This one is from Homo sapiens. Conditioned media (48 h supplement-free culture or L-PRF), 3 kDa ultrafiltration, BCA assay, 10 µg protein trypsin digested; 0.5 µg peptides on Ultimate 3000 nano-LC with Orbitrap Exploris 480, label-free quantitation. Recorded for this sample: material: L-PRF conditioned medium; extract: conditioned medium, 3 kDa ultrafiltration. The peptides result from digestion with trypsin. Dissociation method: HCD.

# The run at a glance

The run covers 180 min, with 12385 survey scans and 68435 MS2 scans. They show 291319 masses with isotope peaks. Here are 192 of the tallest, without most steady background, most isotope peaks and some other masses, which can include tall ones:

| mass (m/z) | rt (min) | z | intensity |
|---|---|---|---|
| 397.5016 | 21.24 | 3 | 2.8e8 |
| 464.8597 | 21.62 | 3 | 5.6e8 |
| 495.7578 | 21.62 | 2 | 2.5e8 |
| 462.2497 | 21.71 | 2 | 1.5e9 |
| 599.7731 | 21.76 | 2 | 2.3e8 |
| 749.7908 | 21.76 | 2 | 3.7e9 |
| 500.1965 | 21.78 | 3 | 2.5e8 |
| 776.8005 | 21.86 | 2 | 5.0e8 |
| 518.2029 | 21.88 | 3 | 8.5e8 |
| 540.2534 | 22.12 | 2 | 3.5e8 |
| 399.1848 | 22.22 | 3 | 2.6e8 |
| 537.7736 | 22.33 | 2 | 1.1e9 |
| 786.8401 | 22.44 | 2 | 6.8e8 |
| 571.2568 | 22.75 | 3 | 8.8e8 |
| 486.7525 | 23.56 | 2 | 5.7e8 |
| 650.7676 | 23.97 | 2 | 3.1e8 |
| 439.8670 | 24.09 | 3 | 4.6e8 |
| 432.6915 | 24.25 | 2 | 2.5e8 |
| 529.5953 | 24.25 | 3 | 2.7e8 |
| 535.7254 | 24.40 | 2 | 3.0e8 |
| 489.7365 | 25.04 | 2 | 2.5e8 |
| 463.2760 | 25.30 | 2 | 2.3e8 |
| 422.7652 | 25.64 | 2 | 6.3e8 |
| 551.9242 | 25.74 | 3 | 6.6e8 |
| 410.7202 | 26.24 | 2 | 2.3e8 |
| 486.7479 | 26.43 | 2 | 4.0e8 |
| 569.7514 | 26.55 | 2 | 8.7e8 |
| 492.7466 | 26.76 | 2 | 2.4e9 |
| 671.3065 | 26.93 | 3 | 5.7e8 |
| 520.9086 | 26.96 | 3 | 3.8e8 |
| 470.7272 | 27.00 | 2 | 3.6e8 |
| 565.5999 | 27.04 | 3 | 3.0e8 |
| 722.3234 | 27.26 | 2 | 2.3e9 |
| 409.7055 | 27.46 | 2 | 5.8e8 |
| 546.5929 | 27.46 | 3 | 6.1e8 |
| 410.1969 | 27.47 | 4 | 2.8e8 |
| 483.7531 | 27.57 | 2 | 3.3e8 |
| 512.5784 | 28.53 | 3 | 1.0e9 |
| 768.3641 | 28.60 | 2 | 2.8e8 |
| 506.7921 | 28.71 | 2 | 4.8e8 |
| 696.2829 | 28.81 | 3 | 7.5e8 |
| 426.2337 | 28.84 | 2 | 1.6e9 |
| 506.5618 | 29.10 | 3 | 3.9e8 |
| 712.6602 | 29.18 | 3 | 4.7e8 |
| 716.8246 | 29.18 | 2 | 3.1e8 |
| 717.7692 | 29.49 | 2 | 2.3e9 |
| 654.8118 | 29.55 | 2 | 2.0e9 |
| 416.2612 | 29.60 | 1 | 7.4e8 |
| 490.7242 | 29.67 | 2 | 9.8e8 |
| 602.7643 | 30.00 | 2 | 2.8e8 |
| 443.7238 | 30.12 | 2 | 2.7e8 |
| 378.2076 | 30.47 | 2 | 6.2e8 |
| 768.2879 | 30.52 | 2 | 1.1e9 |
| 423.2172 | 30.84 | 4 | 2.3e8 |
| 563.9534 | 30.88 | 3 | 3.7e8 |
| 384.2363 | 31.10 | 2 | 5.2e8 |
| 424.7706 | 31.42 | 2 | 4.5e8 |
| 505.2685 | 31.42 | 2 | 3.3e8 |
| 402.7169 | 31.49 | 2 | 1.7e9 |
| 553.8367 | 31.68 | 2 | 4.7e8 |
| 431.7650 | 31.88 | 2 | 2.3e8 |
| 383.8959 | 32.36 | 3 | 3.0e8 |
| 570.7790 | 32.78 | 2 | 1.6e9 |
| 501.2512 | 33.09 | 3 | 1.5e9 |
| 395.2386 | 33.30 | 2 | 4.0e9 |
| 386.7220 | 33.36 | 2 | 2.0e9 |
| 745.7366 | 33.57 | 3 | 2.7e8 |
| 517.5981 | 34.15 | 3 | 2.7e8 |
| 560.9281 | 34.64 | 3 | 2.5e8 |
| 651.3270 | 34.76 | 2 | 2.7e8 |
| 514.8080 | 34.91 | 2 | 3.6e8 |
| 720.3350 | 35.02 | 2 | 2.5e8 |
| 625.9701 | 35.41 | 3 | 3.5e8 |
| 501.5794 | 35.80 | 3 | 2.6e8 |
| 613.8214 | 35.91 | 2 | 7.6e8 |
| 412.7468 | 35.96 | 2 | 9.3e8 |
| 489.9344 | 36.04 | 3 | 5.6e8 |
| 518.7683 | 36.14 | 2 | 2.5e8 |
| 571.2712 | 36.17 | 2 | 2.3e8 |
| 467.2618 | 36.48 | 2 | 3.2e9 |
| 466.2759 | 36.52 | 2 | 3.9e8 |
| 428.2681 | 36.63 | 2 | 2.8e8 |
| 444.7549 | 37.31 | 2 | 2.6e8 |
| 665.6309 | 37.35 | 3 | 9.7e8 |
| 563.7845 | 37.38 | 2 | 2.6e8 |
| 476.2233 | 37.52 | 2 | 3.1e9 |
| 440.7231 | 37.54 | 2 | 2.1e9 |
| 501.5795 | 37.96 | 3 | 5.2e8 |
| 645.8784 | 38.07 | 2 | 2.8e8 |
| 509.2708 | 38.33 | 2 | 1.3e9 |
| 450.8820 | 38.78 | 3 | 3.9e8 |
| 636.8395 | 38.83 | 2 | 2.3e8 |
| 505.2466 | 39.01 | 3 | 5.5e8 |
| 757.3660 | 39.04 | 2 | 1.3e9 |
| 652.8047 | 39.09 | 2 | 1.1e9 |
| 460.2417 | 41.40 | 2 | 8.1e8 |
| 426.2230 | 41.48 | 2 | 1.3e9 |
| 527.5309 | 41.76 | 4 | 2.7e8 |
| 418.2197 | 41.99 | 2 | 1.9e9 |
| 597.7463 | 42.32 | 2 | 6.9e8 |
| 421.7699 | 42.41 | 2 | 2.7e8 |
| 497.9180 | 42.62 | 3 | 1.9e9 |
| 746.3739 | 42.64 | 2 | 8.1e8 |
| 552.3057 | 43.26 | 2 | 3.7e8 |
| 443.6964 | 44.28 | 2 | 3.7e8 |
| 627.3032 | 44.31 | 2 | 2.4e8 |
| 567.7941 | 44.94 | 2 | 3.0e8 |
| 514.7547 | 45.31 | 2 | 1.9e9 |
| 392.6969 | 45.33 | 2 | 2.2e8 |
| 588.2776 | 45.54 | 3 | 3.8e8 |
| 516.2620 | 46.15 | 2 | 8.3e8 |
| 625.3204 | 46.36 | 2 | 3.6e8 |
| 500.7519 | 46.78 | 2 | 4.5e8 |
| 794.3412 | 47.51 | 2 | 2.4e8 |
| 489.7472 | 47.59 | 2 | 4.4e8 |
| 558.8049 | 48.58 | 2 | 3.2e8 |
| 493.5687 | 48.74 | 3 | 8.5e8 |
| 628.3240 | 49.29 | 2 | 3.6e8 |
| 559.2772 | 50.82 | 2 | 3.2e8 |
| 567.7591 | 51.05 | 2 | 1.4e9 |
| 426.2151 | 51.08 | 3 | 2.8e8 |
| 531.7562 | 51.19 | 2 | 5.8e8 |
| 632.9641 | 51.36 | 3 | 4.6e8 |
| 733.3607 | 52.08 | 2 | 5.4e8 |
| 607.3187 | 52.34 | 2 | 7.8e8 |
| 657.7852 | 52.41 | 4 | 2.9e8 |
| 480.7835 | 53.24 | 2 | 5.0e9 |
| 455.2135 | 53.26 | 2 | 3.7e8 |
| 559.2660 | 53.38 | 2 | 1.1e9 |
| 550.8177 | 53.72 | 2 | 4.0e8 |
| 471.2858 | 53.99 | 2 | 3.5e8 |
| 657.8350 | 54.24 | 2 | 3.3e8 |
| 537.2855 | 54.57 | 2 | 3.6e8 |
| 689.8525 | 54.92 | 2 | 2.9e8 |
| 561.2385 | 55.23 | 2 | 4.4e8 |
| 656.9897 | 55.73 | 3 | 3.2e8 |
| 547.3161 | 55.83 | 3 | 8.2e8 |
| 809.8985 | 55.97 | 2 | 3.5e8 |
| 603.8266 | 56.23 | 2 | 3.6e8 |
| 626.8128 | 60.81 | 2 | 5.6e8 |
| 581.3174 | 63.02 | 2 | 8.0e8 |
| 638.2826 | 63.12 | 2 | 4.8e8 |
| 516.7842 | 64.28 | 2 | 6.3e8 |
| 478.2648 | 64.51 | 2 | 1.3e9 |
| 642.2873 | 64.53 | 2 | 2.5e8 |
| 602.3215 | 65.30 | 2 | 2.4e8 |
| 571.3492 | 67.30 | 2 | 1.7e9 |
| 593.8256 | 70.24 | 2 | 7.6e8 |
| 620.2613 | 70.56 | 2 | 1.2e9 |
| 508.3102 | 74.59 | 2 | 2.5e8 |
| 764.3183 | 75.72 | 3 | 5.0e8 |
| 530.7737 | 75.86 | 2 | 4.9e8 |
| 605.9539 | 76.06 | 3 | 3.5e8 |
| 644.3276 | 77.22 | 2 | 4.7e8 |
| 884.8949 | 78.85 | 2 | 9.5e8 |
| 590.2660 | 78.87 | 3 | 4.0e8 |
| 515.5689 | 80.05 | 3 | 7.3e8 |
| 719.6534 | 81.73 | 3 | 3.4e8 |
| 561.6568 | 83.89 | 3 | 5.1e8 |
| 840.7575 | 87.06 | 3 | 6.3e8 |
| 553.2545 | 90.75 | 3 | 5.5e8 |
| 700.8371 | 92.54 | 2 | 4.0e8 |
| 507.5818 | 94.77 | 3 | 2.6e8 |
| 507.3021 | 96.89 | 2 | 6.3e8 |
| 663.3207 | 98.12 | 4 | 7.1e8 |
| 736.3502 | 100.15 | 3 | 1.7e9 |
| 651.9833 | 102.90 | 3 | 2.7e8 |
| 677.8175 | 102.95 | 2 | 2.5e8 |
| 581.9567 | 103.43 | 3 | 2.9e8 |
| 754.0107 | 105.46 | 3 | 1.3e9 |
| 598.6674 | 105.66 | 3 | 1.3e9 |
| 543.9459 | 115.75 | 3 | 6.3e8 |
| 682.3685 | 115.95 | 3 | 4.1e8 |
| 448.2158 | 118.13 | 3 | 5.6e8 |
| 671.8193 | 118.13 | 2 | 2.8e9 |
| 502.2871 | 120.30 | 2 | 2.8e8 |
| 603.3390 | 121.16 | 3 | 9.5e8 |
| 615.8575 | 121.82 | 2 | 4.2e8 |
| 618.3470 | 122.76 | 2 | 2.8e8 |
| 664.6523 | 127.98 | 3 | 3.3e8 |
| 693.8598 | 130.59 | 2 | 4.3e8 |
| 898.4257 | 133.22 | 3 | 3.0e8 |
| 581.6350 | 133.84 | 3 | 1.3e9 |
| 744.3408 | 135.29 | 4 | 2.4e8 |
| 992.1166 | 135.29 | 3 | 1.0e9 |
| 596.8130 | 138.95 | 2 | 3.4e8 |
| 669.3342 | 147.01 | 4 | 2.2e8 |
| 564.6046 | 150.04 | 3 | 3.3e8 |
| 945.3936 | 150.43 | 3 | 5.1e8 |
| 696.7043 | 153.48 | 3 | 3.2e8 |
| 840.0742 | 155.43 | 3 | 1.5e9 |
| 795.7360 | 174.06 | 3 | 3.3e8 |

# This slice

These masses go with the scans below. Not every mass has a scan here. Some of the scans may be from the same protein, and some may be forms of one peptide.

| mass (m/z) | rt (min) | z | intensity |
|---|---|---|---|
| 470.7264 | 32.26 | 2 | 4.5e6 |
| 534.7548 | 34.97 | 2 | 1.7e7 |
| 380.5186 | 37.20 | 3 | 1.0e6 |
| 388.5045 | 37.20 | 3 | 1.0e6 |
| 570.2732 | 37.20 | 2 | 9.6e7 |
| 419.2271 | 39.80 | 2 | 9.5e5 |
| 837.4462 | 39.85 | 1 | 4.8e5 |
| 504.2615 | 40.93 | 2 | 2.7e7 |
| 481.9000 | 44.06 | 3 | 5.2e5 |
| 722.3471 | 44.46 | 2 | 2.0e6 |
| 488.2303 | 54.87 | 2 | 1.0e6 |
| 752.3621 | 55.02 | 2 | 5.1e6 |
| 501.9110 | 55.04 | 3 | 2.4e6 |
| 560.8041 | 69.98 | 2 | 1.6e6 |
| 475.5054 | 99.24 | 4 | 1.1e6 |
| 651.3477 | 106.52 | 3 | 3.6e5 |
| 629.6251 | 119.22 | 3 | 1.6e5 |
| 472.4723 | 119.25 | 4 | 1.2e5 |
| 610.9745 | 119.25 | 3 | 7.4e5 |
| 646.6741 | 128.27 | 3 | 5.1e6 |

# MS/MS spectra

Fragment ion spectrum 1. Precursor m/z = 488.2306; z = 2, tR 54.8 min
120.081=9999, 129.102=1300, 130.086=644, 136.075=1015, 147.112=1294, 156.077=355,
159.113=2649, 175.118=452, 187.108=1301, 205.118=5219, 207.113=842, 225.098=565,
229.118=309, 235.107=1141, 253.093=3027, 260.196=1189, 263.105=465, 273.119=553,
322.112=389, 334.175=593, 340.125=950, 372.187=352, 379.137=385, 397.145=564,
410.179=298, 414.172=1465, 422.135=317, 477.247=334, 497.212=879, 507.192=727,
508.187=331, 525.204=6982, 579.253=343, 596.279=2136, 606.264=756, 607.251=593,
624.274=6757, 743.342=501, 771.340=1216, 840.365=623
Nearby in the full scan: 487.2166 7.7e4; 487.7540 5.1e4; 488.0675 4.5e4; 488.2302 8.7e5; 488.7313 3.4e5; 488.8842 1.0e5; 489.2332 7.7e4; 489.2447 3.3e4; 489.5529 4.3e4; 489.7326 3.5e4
Peak assignments: imm(F) at 120.08, b5 at 525.20, b6 at 624.27, y2 at 205.12, b2 at 253.09, a6 at 596.28, y2-H2O at 187.11, b7 at 771.34, internal-FS at 235.11, b3 at 340.13, a5 at 497.21, internal-FS-CO at 207.11, b6-H2O at 606.26, b5-H2O at 507.19, b8-H2O at 840.37, y3-H2O at 334.18, b6-NH3 at 607.25, a2 at 225.10, b4 at 397.15, internal-SGQ at 273.12, a7 at 743.34, b5++ at 263.11, b3-H2O at 322.11, b4-H2O at 379.14, internal-SGQV at 372.19, internal-HSGQ at 410.18
Possible identities:
#1 DHSGQVFSV | confident, 99%

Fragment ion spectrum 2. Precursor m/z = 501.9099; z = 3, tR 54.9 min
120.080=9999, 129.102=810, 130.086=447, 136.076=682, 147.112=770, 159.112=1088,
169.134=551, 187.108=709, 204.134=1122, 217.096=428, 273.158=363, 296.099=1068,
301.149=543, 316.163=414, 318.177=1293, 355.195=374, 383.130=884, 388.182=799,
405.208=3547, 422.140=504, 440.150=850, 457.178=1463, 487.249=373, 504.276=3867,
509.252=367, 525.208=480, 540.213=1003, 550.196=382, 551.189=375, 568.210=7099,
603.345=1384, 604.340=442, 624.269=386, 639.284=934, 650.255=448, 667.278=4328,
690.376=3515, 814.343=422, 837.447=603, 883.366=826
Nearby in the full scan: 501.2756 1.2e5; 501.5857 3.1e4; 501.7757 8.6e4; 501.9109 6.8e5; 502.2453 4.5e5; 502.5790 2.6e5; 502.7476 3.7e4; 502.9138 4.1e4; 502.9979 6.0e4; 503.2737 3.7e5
Peak assignments: imm(F) at 120.08, b5 at 568.21, b6 at 667.28, y5 at 504.28, y4 at 405.21, y7 at 690.38, y6 at 603.35, y3 at 318.18, y2 at 204.13, b2 at 296.10, a5 at 540.21, a6 at 639.28, b3 at 383.13, b4 at 440.15, b8-H2O at 883.37, y1-H2O at 129.10, y4-NH3 at 388.18, y1 at 147.11, y2-NH3 at 187.11, y8 at 837.45, y3-NH3 at 301.15, b4-H2O at 422.14, b6-NH3 at 650.26, y1-NH3 at 130.09, b7 at 814.34, b5-H2O at 550.20, b5-NH3 at 551.19, y5-NH3 at 487.25
Possible identities:
#1 [Carbamyl]-DHSGQVFSVVSNGK | fairly confident, 90%

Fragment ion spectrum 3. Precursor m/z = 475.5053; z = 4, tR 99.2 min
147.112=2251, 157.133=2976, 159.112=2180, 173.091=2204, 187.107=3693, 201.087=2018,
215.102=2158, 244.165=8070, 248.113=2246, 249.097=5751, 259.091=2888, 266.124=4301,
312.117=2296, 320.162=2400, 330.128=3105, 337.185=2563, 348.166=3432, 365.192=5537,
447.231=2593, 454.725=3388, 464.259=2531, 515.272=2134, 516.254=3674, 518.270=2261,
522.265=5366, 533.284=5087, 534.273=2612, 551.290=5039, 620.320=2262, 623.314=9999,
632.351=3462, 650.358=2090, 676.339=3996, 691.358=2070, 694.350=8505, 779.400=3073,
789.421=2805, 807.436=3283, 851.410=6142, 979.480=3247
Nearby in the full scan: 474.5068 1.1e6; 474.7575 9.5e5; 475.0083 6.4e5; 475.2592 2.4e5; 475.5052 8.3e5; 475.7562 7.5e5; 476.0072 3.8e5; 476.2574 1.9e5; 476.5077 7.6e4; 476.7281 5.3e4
Peak assignments: y5 at 623.31, y6 at 694.35, b2-NH3 at 249.10, b3 at 365.19, y4 at 522.27, b5-H2O at 533.28, b5 at 551.29, b2 at 266.12, y6-H2O at 676.34, internal-VS at 187.11, b6-H2O at 632.35, b3-NH3 at 348.17, b8++ at 454.73, y7 at 807.44, b9 at 979.48, internal-EEA at 330.13, b7 at 779.40, internal-EE at 259.09, y7-H2O at 789.42, b4-NH3 at 447.23, y2 at 337.19, b4 at 464.26, y2-NH3 at 320.16, internal-EEA-H2O at 312.12, y1 at 147.11, b2-H2O at 248.11, internal-AT at 173.09, internal-VS-CO at 159.11, b6 at 650.36, internal-EA at 201.09
Possible identities:
#1 QHVVSVEEALLATGQW[Trp->Kynurenin]K | fairly confident, 90%

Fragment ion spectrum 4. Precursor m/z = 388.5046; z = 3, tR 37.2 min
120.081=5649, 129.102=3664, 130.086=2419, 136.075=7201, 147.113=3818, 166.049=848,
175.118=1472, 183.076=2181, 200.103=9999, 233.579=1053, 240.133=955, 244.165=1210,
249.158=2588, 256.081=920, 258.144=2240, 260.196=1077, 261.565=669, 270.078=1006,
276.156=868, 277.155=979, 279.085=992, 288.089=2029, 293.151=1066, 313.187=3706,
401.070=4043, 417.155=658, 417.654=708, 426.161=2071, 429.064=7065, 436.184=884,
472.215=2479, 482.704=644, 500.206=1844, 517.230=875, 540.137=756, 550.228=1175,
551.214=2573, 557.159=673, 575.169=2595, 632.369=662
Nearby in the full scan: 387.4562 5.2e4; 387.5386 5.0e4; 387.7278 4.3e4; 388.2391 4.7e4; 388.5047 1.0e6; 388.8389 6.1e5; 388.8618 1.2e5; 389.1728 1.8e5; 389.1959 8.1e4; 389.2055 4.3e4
Peak assignments: b2 at 200.10, imm(Y) at 136.08, internal-D[Cation:Al]C[Carbamidomethyl]E at 429.06, y1 at 147.11, b3 at 313.19, y1-H2O at 129.10, y4 at 575.17, internal-LY-CO at 249.16, y1-NH3 at 130.09, y2-H2O at 258.14, b2-NH3 at 183.08, y6++ at 426.16, y4++ at 288.09, y4-H2O++ at 279.09, internal-LY at 277.16, y3 at 436.18, y2 at 276.16, y6-H2O++ isotope at 417.65, y4-H2O at 557.16, y6-H2O++ at 417.16, y7++ at 482.70
Possible identities:
#1 AQLYIDC[Carbamidomethyl]EK and an aluminium ion in place of three protons (+23.958 Da), position not fixed by the fragments | fairly confident, 90%

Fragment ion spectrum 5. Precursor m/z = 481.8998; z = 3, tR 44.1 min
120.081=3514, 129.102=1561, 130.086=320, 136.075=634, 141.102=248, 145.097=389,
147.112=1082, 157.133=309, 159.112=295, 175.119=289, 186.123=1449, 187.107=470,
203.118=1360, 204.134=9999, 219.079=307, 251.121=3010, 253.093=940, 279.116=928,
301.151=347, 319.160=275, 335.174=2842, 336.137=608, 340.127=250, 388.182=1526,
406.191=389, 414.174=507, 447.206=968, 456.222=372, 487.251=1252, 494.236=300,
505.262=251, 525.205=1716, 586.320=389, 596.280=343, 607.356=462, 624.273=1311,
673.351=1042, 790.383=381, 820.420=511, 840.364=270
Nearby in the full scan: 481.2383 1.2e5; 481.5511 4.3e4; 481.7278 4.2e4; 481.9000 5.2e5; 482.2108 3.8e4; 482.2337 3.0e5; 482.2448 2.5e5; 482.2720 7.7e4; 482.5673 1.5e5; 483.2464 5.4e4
Against scan 1, the neutral mass is about 468.23 Da heavier. Recurring here: that scan's b2, b3, b5 and b6. Shifted by that mass: that scan's y2 to 673.35 (y7 here).
Peak assignments: y2 at 204.13, imm(F) at 120.08, b5 at 525.21, y1-H2O at 129.10, y4 at 388.18, y2-H2O at 186.12, b6 at 624.27, y5 at 487.25, y1 at 147.11, y7 at 673.35, b2 at 253.09, y8 at 820.42, y2-NH3 at 187.11, y6 at 586.32, y3 at 301.15, a6 at 596.28, y1-NH3 at 130.09, b8-H2O at 840.36, b3 at 340.13
Possible identities:
#1 DHSGQVFSVVSN[Ammonia-loss]GK | leaning, 70%

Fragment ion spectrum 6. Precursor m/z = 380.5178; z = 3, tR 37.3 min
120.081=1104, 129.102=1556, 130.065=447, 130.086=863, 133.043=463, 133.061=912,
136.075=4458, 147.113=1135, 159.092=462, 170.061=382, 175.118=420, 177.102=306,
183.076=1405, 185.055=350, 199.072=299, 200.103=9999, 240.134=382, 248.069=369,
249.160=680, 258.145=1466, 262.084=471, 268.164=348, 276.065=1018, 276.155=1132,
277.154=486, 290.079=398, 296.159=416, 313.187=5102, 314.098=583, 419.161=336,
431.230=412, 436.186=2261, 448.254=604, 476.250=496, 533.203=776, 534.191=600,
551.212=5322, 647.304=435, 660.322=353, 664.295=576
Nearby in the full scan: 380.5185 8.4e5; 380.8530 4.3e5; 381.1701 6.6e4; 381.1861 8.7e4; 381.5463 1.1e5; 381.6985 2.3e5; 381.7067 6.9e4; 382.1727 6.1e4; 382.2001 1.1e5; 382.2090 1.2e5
Against scan 4, the neutral mass is about 23.96 Da lighter. Shared peaks include scan 4's b2, b3, y1, y2 and y3. Moved by the same mass: scan 4's y4 to 551.21.
Peak assignments: b2 at 200.10, y4 at 551.21, b3 at 313.19, imm(Y) at 136.08, y3 at 436.19, y1-H2O at 129.10, y2-H2O at 258.15, b2-NH3 at 183.08, y1 at 147.11, y2 at 276.16, internal-DC[Carbamidomethyl] at 276.07, y1-NH3 at 130.09, y4-H2O at 533.20, internal-LY-CO at 249.16, a4 at 448.25, y4-NH3 at 534.19, y5 at 664.30, b4 at 476.25, internal-LY at 277.15, internal-C[Carbamidomethyl]E-CO at 262.08, imm(C(cam)) at 133.04, b3-NH3 at 296.16, internal-C[Carbamidomethyl]E at 290.08, internal-DC[Carbamidomethyl]-CO at 248.07, y3-NH3 at 419.16
Possible identities:
#1 AQLYIDC[Carbamidomethyl]EK | confident, 99%

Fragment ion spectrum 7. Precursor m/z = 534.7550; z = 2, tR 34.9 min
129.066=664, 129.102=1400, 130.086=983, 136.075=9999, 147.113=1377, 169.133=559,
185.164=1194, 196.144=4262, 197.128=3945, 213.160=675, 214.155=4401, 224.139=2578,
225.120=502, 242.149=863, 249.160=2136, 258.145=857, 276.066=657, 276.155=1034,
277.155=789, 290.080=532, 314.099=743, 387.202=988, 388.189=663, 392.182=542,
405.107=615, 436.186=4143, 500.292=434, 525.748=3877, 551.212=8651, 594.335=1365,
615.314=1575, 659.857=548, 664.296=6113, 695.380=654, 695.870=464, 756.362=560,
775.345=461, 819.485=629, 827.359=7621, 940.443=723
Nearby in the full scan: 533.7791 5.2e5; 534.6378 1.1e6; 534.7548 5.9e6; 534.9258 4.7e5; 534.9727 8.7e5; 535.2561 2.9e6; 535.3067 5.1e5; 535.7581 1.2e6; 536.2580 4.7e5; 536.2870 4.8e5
Relative to scan 6, the neutral mass is about 71.04 Da lighter. Recurring here: scan 6's y1, y2, y3, y4 and y5. Shifted by that mass: that scan's b3 to 242.15 (b2 here).
Peak assignments: imm(Y) at 136.08, y4 at 551.21, y6 at 827.36, y5 at 664.30, a2 at 214.16, y3 at 436.19, parent-H2O++ at 525.75, b2-H2O at 224.14, internal-LY-CO at 249.16, b5-H2O at 615.31, y1-H2O at 129.10, y1 at 147.11, y2 at 276.16, b3-H2O at 387.20, y1-NH3 at 130.09, b2 at 242.15, y2-H2O at 258.15, internal-LY at 277.16, y7 at 940.44, b3-NH3 at 388.19, internal-DC[Carbamidomethyl] at 276.07, internal-DC[Carbamidomethyl]E at 405.11, internal-YID at 392.18, internal-C[Carbamidomethyl]E at 290.08, b6-H2O at 775.35
Possible identities:
#1 QLYIDC[Carbamidomethyl]EK | confident, 99%

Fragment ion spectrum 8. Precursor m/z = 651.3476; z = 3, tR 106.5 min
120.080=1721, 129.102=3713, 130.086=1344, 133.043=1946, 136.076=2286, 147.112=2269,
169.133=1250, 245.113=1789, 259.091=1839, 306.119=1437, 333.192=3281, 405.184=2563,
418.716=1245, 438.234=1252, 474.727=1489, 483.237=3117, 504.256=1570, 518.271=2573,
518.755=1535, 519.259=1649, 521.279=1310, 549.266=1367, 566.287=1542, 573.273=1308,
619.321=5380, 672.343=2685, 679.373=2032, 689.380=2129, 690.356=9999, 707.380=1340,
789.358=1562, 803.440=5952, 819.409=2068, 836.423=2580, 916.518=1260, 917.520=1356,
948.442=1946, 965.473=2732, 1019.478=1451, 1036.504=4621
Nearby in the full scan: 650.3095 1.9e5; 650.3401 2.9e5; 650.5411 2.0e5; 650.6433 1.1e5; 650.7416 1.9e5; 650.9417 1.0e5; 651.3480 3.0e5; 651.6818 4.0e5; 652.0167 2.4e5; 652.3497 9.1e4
Peak assignments: y6 at 690.36, y7 at 803.44, y5 at 619.32, b9 at 1036.50, y1-H2O at 129.10, y2 at 333.19, b8++ at 483.24, b8 at 965.47, y6-H2O at 672.34, b7 at 836.42, y4 at 518.27, b3-NH3 at 405.18, y1 at 147.11, b8-NH3 at 948.44, internal-EE at 259.09, b9++ isotope at 519.26, b4-NH3 at 504.26, b10-H2O++ at 566.29, b9++ at 518.76, b8-NH3++ at 474.73, b9-NH3 at 1019.48, b2-NH3 at 306.12, y8 isotope at 917.52, y1-NH3 at 130.09, b6 at 707.38, b4 at 521.28, y8 at 916.52, b7++ at 418.72
Possible identities:
#1 QH[Carbamidomethyl]VVSVEEALLATGQWK | leaning, 70%

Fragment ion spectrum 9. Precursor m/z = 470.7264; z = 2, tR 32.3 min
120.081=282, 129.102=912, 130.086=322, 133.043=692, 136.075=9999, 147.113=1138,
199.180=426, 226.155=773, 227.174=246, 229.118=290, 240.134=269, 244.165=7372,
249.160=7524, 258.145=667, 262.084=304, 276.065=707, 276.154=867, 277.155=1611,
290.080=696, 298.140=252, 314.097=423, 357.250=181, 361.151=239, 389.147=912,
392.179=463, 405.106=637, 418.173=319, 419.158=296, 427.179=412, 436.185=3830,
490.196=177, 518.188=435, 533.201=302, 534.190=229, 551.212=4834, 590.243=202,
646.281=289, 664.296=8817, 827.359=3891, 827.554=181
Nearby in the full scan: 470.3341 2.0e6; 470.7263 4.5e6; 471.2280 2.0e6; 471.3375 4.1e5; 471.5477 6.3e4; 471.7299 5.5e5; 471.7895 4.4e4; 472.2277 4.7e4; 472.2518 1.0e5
Relative to scan 7, the neutral mass is about 128.06 Da lighter. The peaks in common include that scan's y1, y2, y3, y4, y5 and y6.
Peak assignments: imm(Y) at 136.08, y5 at 664.30, a2 at 249.16, y4 at 551.21, y6 at 827.36, y3 at 436.19, b2 at 277.16, y1 at 147.11, y1-H2O at 129.10, internal-IDC[Carbamidomethyl] at 389.15, y2 at 276.15, internal-DC[Carbamidomethyl] at 276.07, internal-C[Carbamidomethyl]E at 290.08, imm(C(cam)) at 133.04, y2-H2O at 258.15, internal-DC[Carbamidomethyl]E at 405.11, internal-YID at 392.18, internal-IDC[Carbamidomethyl]E at 518.19, y1-NH3 at 130.09, y3-H2O at 418.17, internal-C[Carbamidomethyl]E-CO at 262.08, y4-H2O at 533.20, y3-NH3 at 419.16, internal-ID at 229.12, y5-H2O at 646.28, y4-NH3 at 534.19
Possible identities:
#1 LYIDC[Carbamidomethyl]EK | confident, 99%

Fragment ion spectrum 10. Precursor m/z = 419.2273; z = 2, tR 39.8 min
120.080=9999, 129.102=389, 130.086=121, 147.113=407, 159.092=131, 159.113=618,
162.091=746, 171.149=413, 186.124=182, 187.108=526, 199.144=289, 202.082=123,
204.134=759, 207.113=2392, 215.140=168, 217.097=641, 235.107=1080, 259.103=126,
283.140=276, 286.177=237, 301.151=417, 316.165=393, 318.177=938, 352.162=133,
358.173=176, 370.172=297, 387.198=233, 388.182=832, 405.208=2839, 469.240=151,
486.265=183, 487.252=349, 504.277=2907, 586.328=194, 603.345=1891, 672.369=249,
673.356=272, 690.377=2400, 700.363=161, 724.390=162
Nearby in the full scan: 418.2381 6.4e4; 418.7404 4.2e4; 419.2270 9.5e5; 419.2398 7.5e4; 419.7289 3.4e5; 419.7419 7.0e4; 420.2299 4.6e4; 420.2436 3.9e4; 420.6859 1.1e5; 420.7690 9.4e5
Relative to scan 2, the neutral mass is about 666.27 Da lighter. The peaks in common include scan 2's y1, y2, y3, y4, y5, y6 and y7.
Peak assignments: imm(F) at 120.08, y5 at 504.28, y4 at 405.21, y7 at 690.38, a2 at 207.11, y6 at 603.35, b2 at 235.11, y3 at 318.18, y4-NH3 at 388.18, y2 at 204.13, b2-H2O at 217.10, y2-NH3 at 187.11, y3-NH3 at 301.15, internal-VV-CO at 171.15, y1 at 147.11, b3-H2O at 316.17, y1-H2O at 129.10, y5-NH3 at 487.25, internal-VV at 199.14, y7-NH3 at 673.36, y7-H2O at 672.37, internal-SVV at 286.18, y4-H2O at 387.20, y5-H2O at 486.27, y2-H2O at 186.12, internal-VSNG at 358.17, internal-SNG at 259.10, internal-SN at 202.08, y1-NH3 at 130.09
Possible identities:
#1 FSVVSNGK | confident, 99%

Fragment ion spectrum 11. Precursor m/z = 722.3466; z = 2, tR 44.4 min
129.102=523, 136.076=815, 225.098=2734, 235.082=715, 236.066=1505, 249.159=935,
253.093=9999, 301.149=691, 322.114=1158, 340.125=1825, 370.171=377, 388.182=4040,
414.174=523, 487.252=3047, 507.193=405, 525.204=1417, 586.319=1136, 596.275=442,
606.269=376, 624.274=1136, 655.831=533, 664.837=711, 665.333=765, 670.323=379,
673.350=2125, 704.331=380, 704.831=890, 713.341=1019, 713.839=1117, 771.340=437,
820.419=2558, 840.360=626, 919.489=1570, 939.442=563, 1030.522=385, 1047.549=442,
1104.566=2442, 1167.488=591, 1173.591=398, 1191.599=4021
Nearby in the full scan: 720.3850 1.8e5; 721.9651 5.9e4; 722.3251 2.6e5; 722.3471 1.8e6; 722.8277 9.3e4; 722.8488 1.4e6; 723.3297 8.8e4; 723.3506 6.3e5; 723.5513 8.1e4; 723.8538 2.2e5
Against scan 1, this peptide measures about 468.23 Da heavier. Recurring here: that scan's b2, b3, b5, b6 and b7. Moved by the same mass: scan 1's y2 to 673.35 (y7 here).
Peak assignments: b2 at 253.09, y4 at 388.18, y12 at 1191.60, y5 at 487.25, a2 at 225.10, y8 at 820.42, y11 at 1104.57, y7 at 673.35, b3 at 340.13, y9 at 919.49, b5 at 525.20, b3-H2O at 322.11, y6 at 586.32, b6 at 624.27, parent-NH3++ at 713.84, parent-H2O++ at 713.34, y13++ isotope at 665.33, b2-H2O at 235.08, y13++ at 664.84, y3 at 301.15, b8-H2O at 840.36, y13-H2O++ at 655.83, y1-H2O at 129.10, y10 at 1047.55, a6 at 596.28, b7 at 771.34, b5-H2O at 507.19, y12-H2O at 1173.59, y10-NH3 at 1030.52, y4-H2O at 370.17, b6-H2O at 606.27
Possible identities:
#1 DHSGQVFSVVSN[Ammonia-loss]GK | leaning, 75%

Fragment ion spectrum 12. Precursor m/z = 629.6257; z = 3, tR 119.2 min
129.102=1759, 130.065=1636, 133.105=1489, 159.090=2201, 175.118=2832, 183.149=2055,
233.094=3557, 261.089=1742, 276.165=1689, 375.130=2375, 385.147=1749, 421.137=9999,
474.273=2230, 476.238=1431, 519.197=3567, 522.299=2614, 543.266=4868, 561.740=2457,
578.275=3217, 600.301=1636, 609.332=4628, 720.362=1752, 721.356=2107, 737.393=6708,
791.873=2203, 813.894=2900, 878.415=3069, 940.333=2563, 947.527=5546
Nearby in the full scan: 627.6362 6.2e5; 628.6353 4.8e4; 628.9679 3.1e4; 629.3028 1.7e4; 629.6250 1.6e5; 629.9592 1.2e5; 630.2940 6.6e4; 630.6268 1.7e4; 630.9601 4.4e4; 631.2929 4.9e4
Peak assignments: y6 at 737.39, y8 at 947.53, y5 at 609.33, a2 at 233.09, y15++ at 878.42, y14++ at 813.89, y1 at 175.12, y4 at 522.30, b8 at 940.33, b3 at 375.13, y8++ at 474.27, y12++ at 721.36, y6-NH3 at 720.36, b2 at 261.09, y2 at 276.17, y10++ at 600.30
Possible identities:
#1 MENAELDVPIQSVFTR with a calcium ion in place of two protons (+37.947 Da); the site is not settled | fairly confident, 90%

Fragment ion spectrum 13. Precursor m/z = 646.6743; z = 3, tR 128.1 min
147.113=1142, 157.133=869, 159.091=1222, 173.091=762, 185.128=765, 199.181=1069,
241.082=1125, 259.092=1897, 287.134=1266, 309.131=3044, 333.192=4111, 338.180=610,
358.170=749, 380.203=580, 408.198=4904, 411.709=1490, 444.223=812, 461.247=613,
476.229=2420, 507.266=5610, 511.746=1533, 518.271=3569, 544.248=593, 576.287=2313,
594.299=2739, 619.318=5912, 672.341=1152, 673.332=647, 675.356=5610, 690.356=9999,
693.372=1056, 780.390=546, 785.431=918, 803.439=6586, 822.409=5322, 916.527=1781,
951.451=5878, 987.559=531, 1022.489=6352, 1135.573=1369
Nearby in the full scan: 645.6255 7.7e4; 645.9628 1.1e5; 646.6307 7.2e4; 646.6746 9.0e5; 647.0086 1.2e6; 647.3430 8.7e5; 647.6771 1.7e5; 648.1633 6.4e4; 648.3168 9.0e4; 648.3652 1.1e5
Peak assignments: y6 at 690.36, y7 at 803.44, b9 at 1022.49, y5 at 619.32, b8 at 951.45, b4 at 507.27, b6-H2O at 675.36, b7 at 822.41, b3 at 408.20, y2 at 333.19, y4 at 518.27, b2 at 309.13, b5 at 594.30, b8++ at 476.23, b5-H2O at 576.29, internal-EE at 259.09, y8 at 916.53, b9++ at 511.75, b7++ at 411.71, b10 at 1135.57, internal-TGQ at 287.13, imm(W) at 159.09, y6-H2O at 672.34, y1 at 147.11, internal-EE-H2O at 241.08, b6 at 693.37, y7-H2O at 785.43, internal-AL-CO at 157.13, y3-NH3 at 444.22, internal-AL at 185.13, internal-AT at 173.09, internal-ATGQ at 358.17, y6-NH3 at 673.33, y3 at 461.25, b6-H2O++ at 338.18, a3 at 380.20, y9 at 987.56
Possible identities:
#1 [Carbamyl]-QHVVSVEEALLATGQWK | fairly confident, 90%

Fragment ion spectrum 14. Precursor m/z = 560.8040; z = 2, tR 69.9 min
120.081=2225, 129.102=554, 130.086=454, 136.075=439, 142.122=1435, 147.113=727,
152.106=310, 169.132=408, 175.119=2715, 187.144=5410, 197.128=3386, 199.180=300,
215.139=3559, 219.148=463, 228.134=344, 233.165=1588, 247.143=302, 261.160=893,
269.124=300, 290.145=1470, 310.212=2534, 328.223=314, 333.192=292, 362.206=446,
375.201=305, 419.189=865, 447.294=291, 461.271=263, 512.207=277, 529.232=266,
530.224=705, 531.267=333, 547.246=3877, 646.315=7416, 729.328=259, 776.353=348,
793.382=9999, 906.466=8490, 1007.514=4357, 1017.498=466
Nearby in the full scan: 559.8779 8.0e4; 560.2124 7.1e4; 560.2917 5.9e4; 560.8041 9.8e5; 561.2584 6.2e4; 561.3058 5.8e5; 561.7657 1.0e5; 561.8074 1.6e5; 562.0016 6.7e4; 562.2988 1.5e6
Peak assignments: y6 at 793.38, y7 at 906.47, y5 at 646.32, a2 at 187.14, y8 at 1007.51, y4 at 547.25, b2 at 215.14, b2-H2O at 197.13, y1 at 175.12, b3-H2O at 310.21, imm(F) at 120.08, internal-LF-CO at 233.17, y2 at 290.15, internal-LF at 261.16, y3 at 419.19, y4-NH3 at 530.22, internal-FV-CO at 219.15, internal-TLF at 362.21, y6-NH3 at 776.35, internal-VQ at 228.13, b3 at 328.22, internal-FVQ at 375.20, internal-FV at 247.14, y4-H2O at 529.23
Possible identities:
#1 ITLFVQEDR | confident, 99%

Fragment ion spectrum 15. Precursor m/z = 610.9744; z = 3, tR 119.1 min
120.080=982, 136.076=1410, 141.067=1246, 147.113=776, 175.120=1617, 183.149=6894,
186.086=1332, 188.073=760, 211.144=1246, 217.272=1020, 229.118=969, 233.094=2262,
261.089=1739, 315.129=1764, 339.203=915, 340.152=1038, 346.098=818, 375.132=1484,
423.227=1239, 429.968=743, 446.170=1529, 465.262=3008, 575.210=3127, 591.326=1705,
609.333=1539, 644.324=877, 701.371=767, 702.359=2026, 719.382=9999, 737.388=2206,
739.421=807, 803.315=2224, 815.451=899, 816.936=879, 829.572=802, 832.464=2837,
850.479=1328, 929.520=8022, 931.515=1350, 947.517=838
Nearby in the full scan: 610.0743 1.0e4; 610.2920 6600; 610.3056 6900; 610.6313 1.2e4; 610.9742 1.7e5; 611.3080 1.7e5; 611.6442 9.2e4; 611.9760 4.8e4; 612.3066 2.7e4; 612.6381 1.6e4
Peak assignments: -
Possible identities: no peptide assigned

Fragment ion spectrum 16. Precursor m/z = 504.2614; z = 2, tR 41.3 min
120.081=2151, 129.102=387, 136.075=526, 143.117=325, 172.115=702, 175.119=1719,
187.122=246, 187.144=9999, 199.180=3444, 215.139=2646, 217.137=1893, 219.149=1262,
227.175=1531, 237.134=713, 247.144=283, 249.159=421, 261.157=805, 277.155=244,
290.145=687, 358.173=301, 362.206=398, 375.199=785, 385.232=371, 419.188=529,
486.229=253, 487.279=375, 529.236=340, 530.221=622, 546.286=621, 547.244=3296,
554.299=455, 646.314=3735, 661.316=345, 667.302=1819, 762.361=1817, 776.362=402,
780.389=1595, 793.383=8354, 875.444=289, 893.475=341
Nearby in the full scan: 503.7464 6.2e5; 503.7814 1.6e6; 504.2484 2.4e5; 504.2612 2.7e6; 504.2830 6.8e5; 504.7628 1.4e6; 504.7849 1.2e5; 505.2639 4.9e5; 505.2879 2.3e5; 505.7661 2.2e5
Relative to scan 14, the neutral mass is about 113.09 Da lighter. Recurring here: that scan's y1, y2, y3, y4, y5 and y6. Shifted by that mass: that scan's b3 to 215.14 (b2 here).
Peak assignments: a2 at 187.14, y6 at 793.38, y5 at 646.31, y4 at 547.24, b2 at 215.14, imm(F) at 120.08, y1 at 175.12, internal-FV-CO at 219.15, internal-LF at 261.16, internal-FVQ at 375.20, y2 at 290.15, y4-NH3 at 530.22, y3 at 419.19, y6-NH3 at 776.36, b3 at 362.21, y4-H2O at 529.24, internal-FV at 247.14
Possible identities:
#1 TLFVQEDR | confident, 99%

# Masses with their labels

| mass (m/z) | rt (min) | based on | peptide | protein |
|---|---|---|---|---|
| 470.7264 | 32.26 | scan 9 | LYIDC[Carbamidomethyl]EK | THBS1 |
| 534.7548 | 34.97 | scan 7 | QLYIDC[Carbamidomethyl]EK | THBS1 |
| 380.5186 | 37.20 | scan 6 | AQLYIDC[Carbamidomethyl]EK | THBS1 |
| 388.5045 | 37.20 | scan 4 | AQLYIDC[Carbamidomethyl]EK, carrying an aluminium ion in place of three protons (+23.958 Da) at an undetermined site | THBS1 |
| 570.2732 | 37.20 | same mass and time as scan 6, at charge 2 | AQLYIDC[Carbamidomethyl]EK | THBS1 |
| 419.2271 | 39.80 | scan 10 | FSVVSNGK | THBS1 |
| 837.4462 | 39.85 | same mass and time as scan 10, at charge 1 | FSVVSNGK | THBS1 |
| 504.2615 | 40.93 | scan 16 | TLFVQEDR | THBS1 |
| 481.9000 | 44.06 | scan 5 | DHSGQVFSVVSN[Ammonia-loss]GK (uncertain) | THBS1, if the peptide is right |
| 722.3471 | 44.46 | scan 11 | DHSGQVFSVVSN[Ammonia-loss]GK (uncertain) | THBS1, if the peptide is right |
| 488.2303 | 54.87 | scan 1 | DHSGQVFSV | THBS1 |
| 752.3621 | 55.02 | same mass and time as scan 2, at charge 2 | [Carbamyl]-DHSGQVFSVVSNGK | THBS1 |
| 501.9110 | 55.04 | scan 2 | [Carbamyl]-DHSGQVFSVVSNGK | THBS1 |
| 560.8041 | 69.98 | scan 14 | ITLFVQEDR | THBS1 |
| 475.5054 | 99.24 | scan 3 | QHVVSVEEALLATGQW[Trp->Kynurenin]K | THBS1 |
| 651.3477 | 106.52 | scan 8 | QH[Carbamidomethyl]VVSVEEALLATGQWK (uncertain) | THBS1, if the peptide is right |
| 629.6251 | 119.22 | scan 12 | MENAELDVPIQSVFTR and a calcium ion in place of two protons (+37.947 Da), position not fixed by the fragments | THBS1 |
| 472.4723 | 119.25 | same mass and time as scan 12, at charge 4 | MENAELDVPIQSVFTR and a calcium ion in place of two protons (+37.947 Da), position not fixed by the fragments | THBS1 |
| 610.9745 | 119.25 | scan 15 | not assigned | - |
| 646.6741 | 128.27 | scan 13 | [Carbamyl]-QHVVSVEEALLATGQWK | THBS1 |

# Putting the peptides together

- Scans 1, 2, 3, 4, 6, 7, 9, 10, 12, 13, 14 and 16: 10 peptides of Thrombospondin-1 (THBS1, P07996). These scans cover residues 111-124, 138-154 and 156-189 of its 1170 residues. Scans 5, 8 and 11 may belong here too.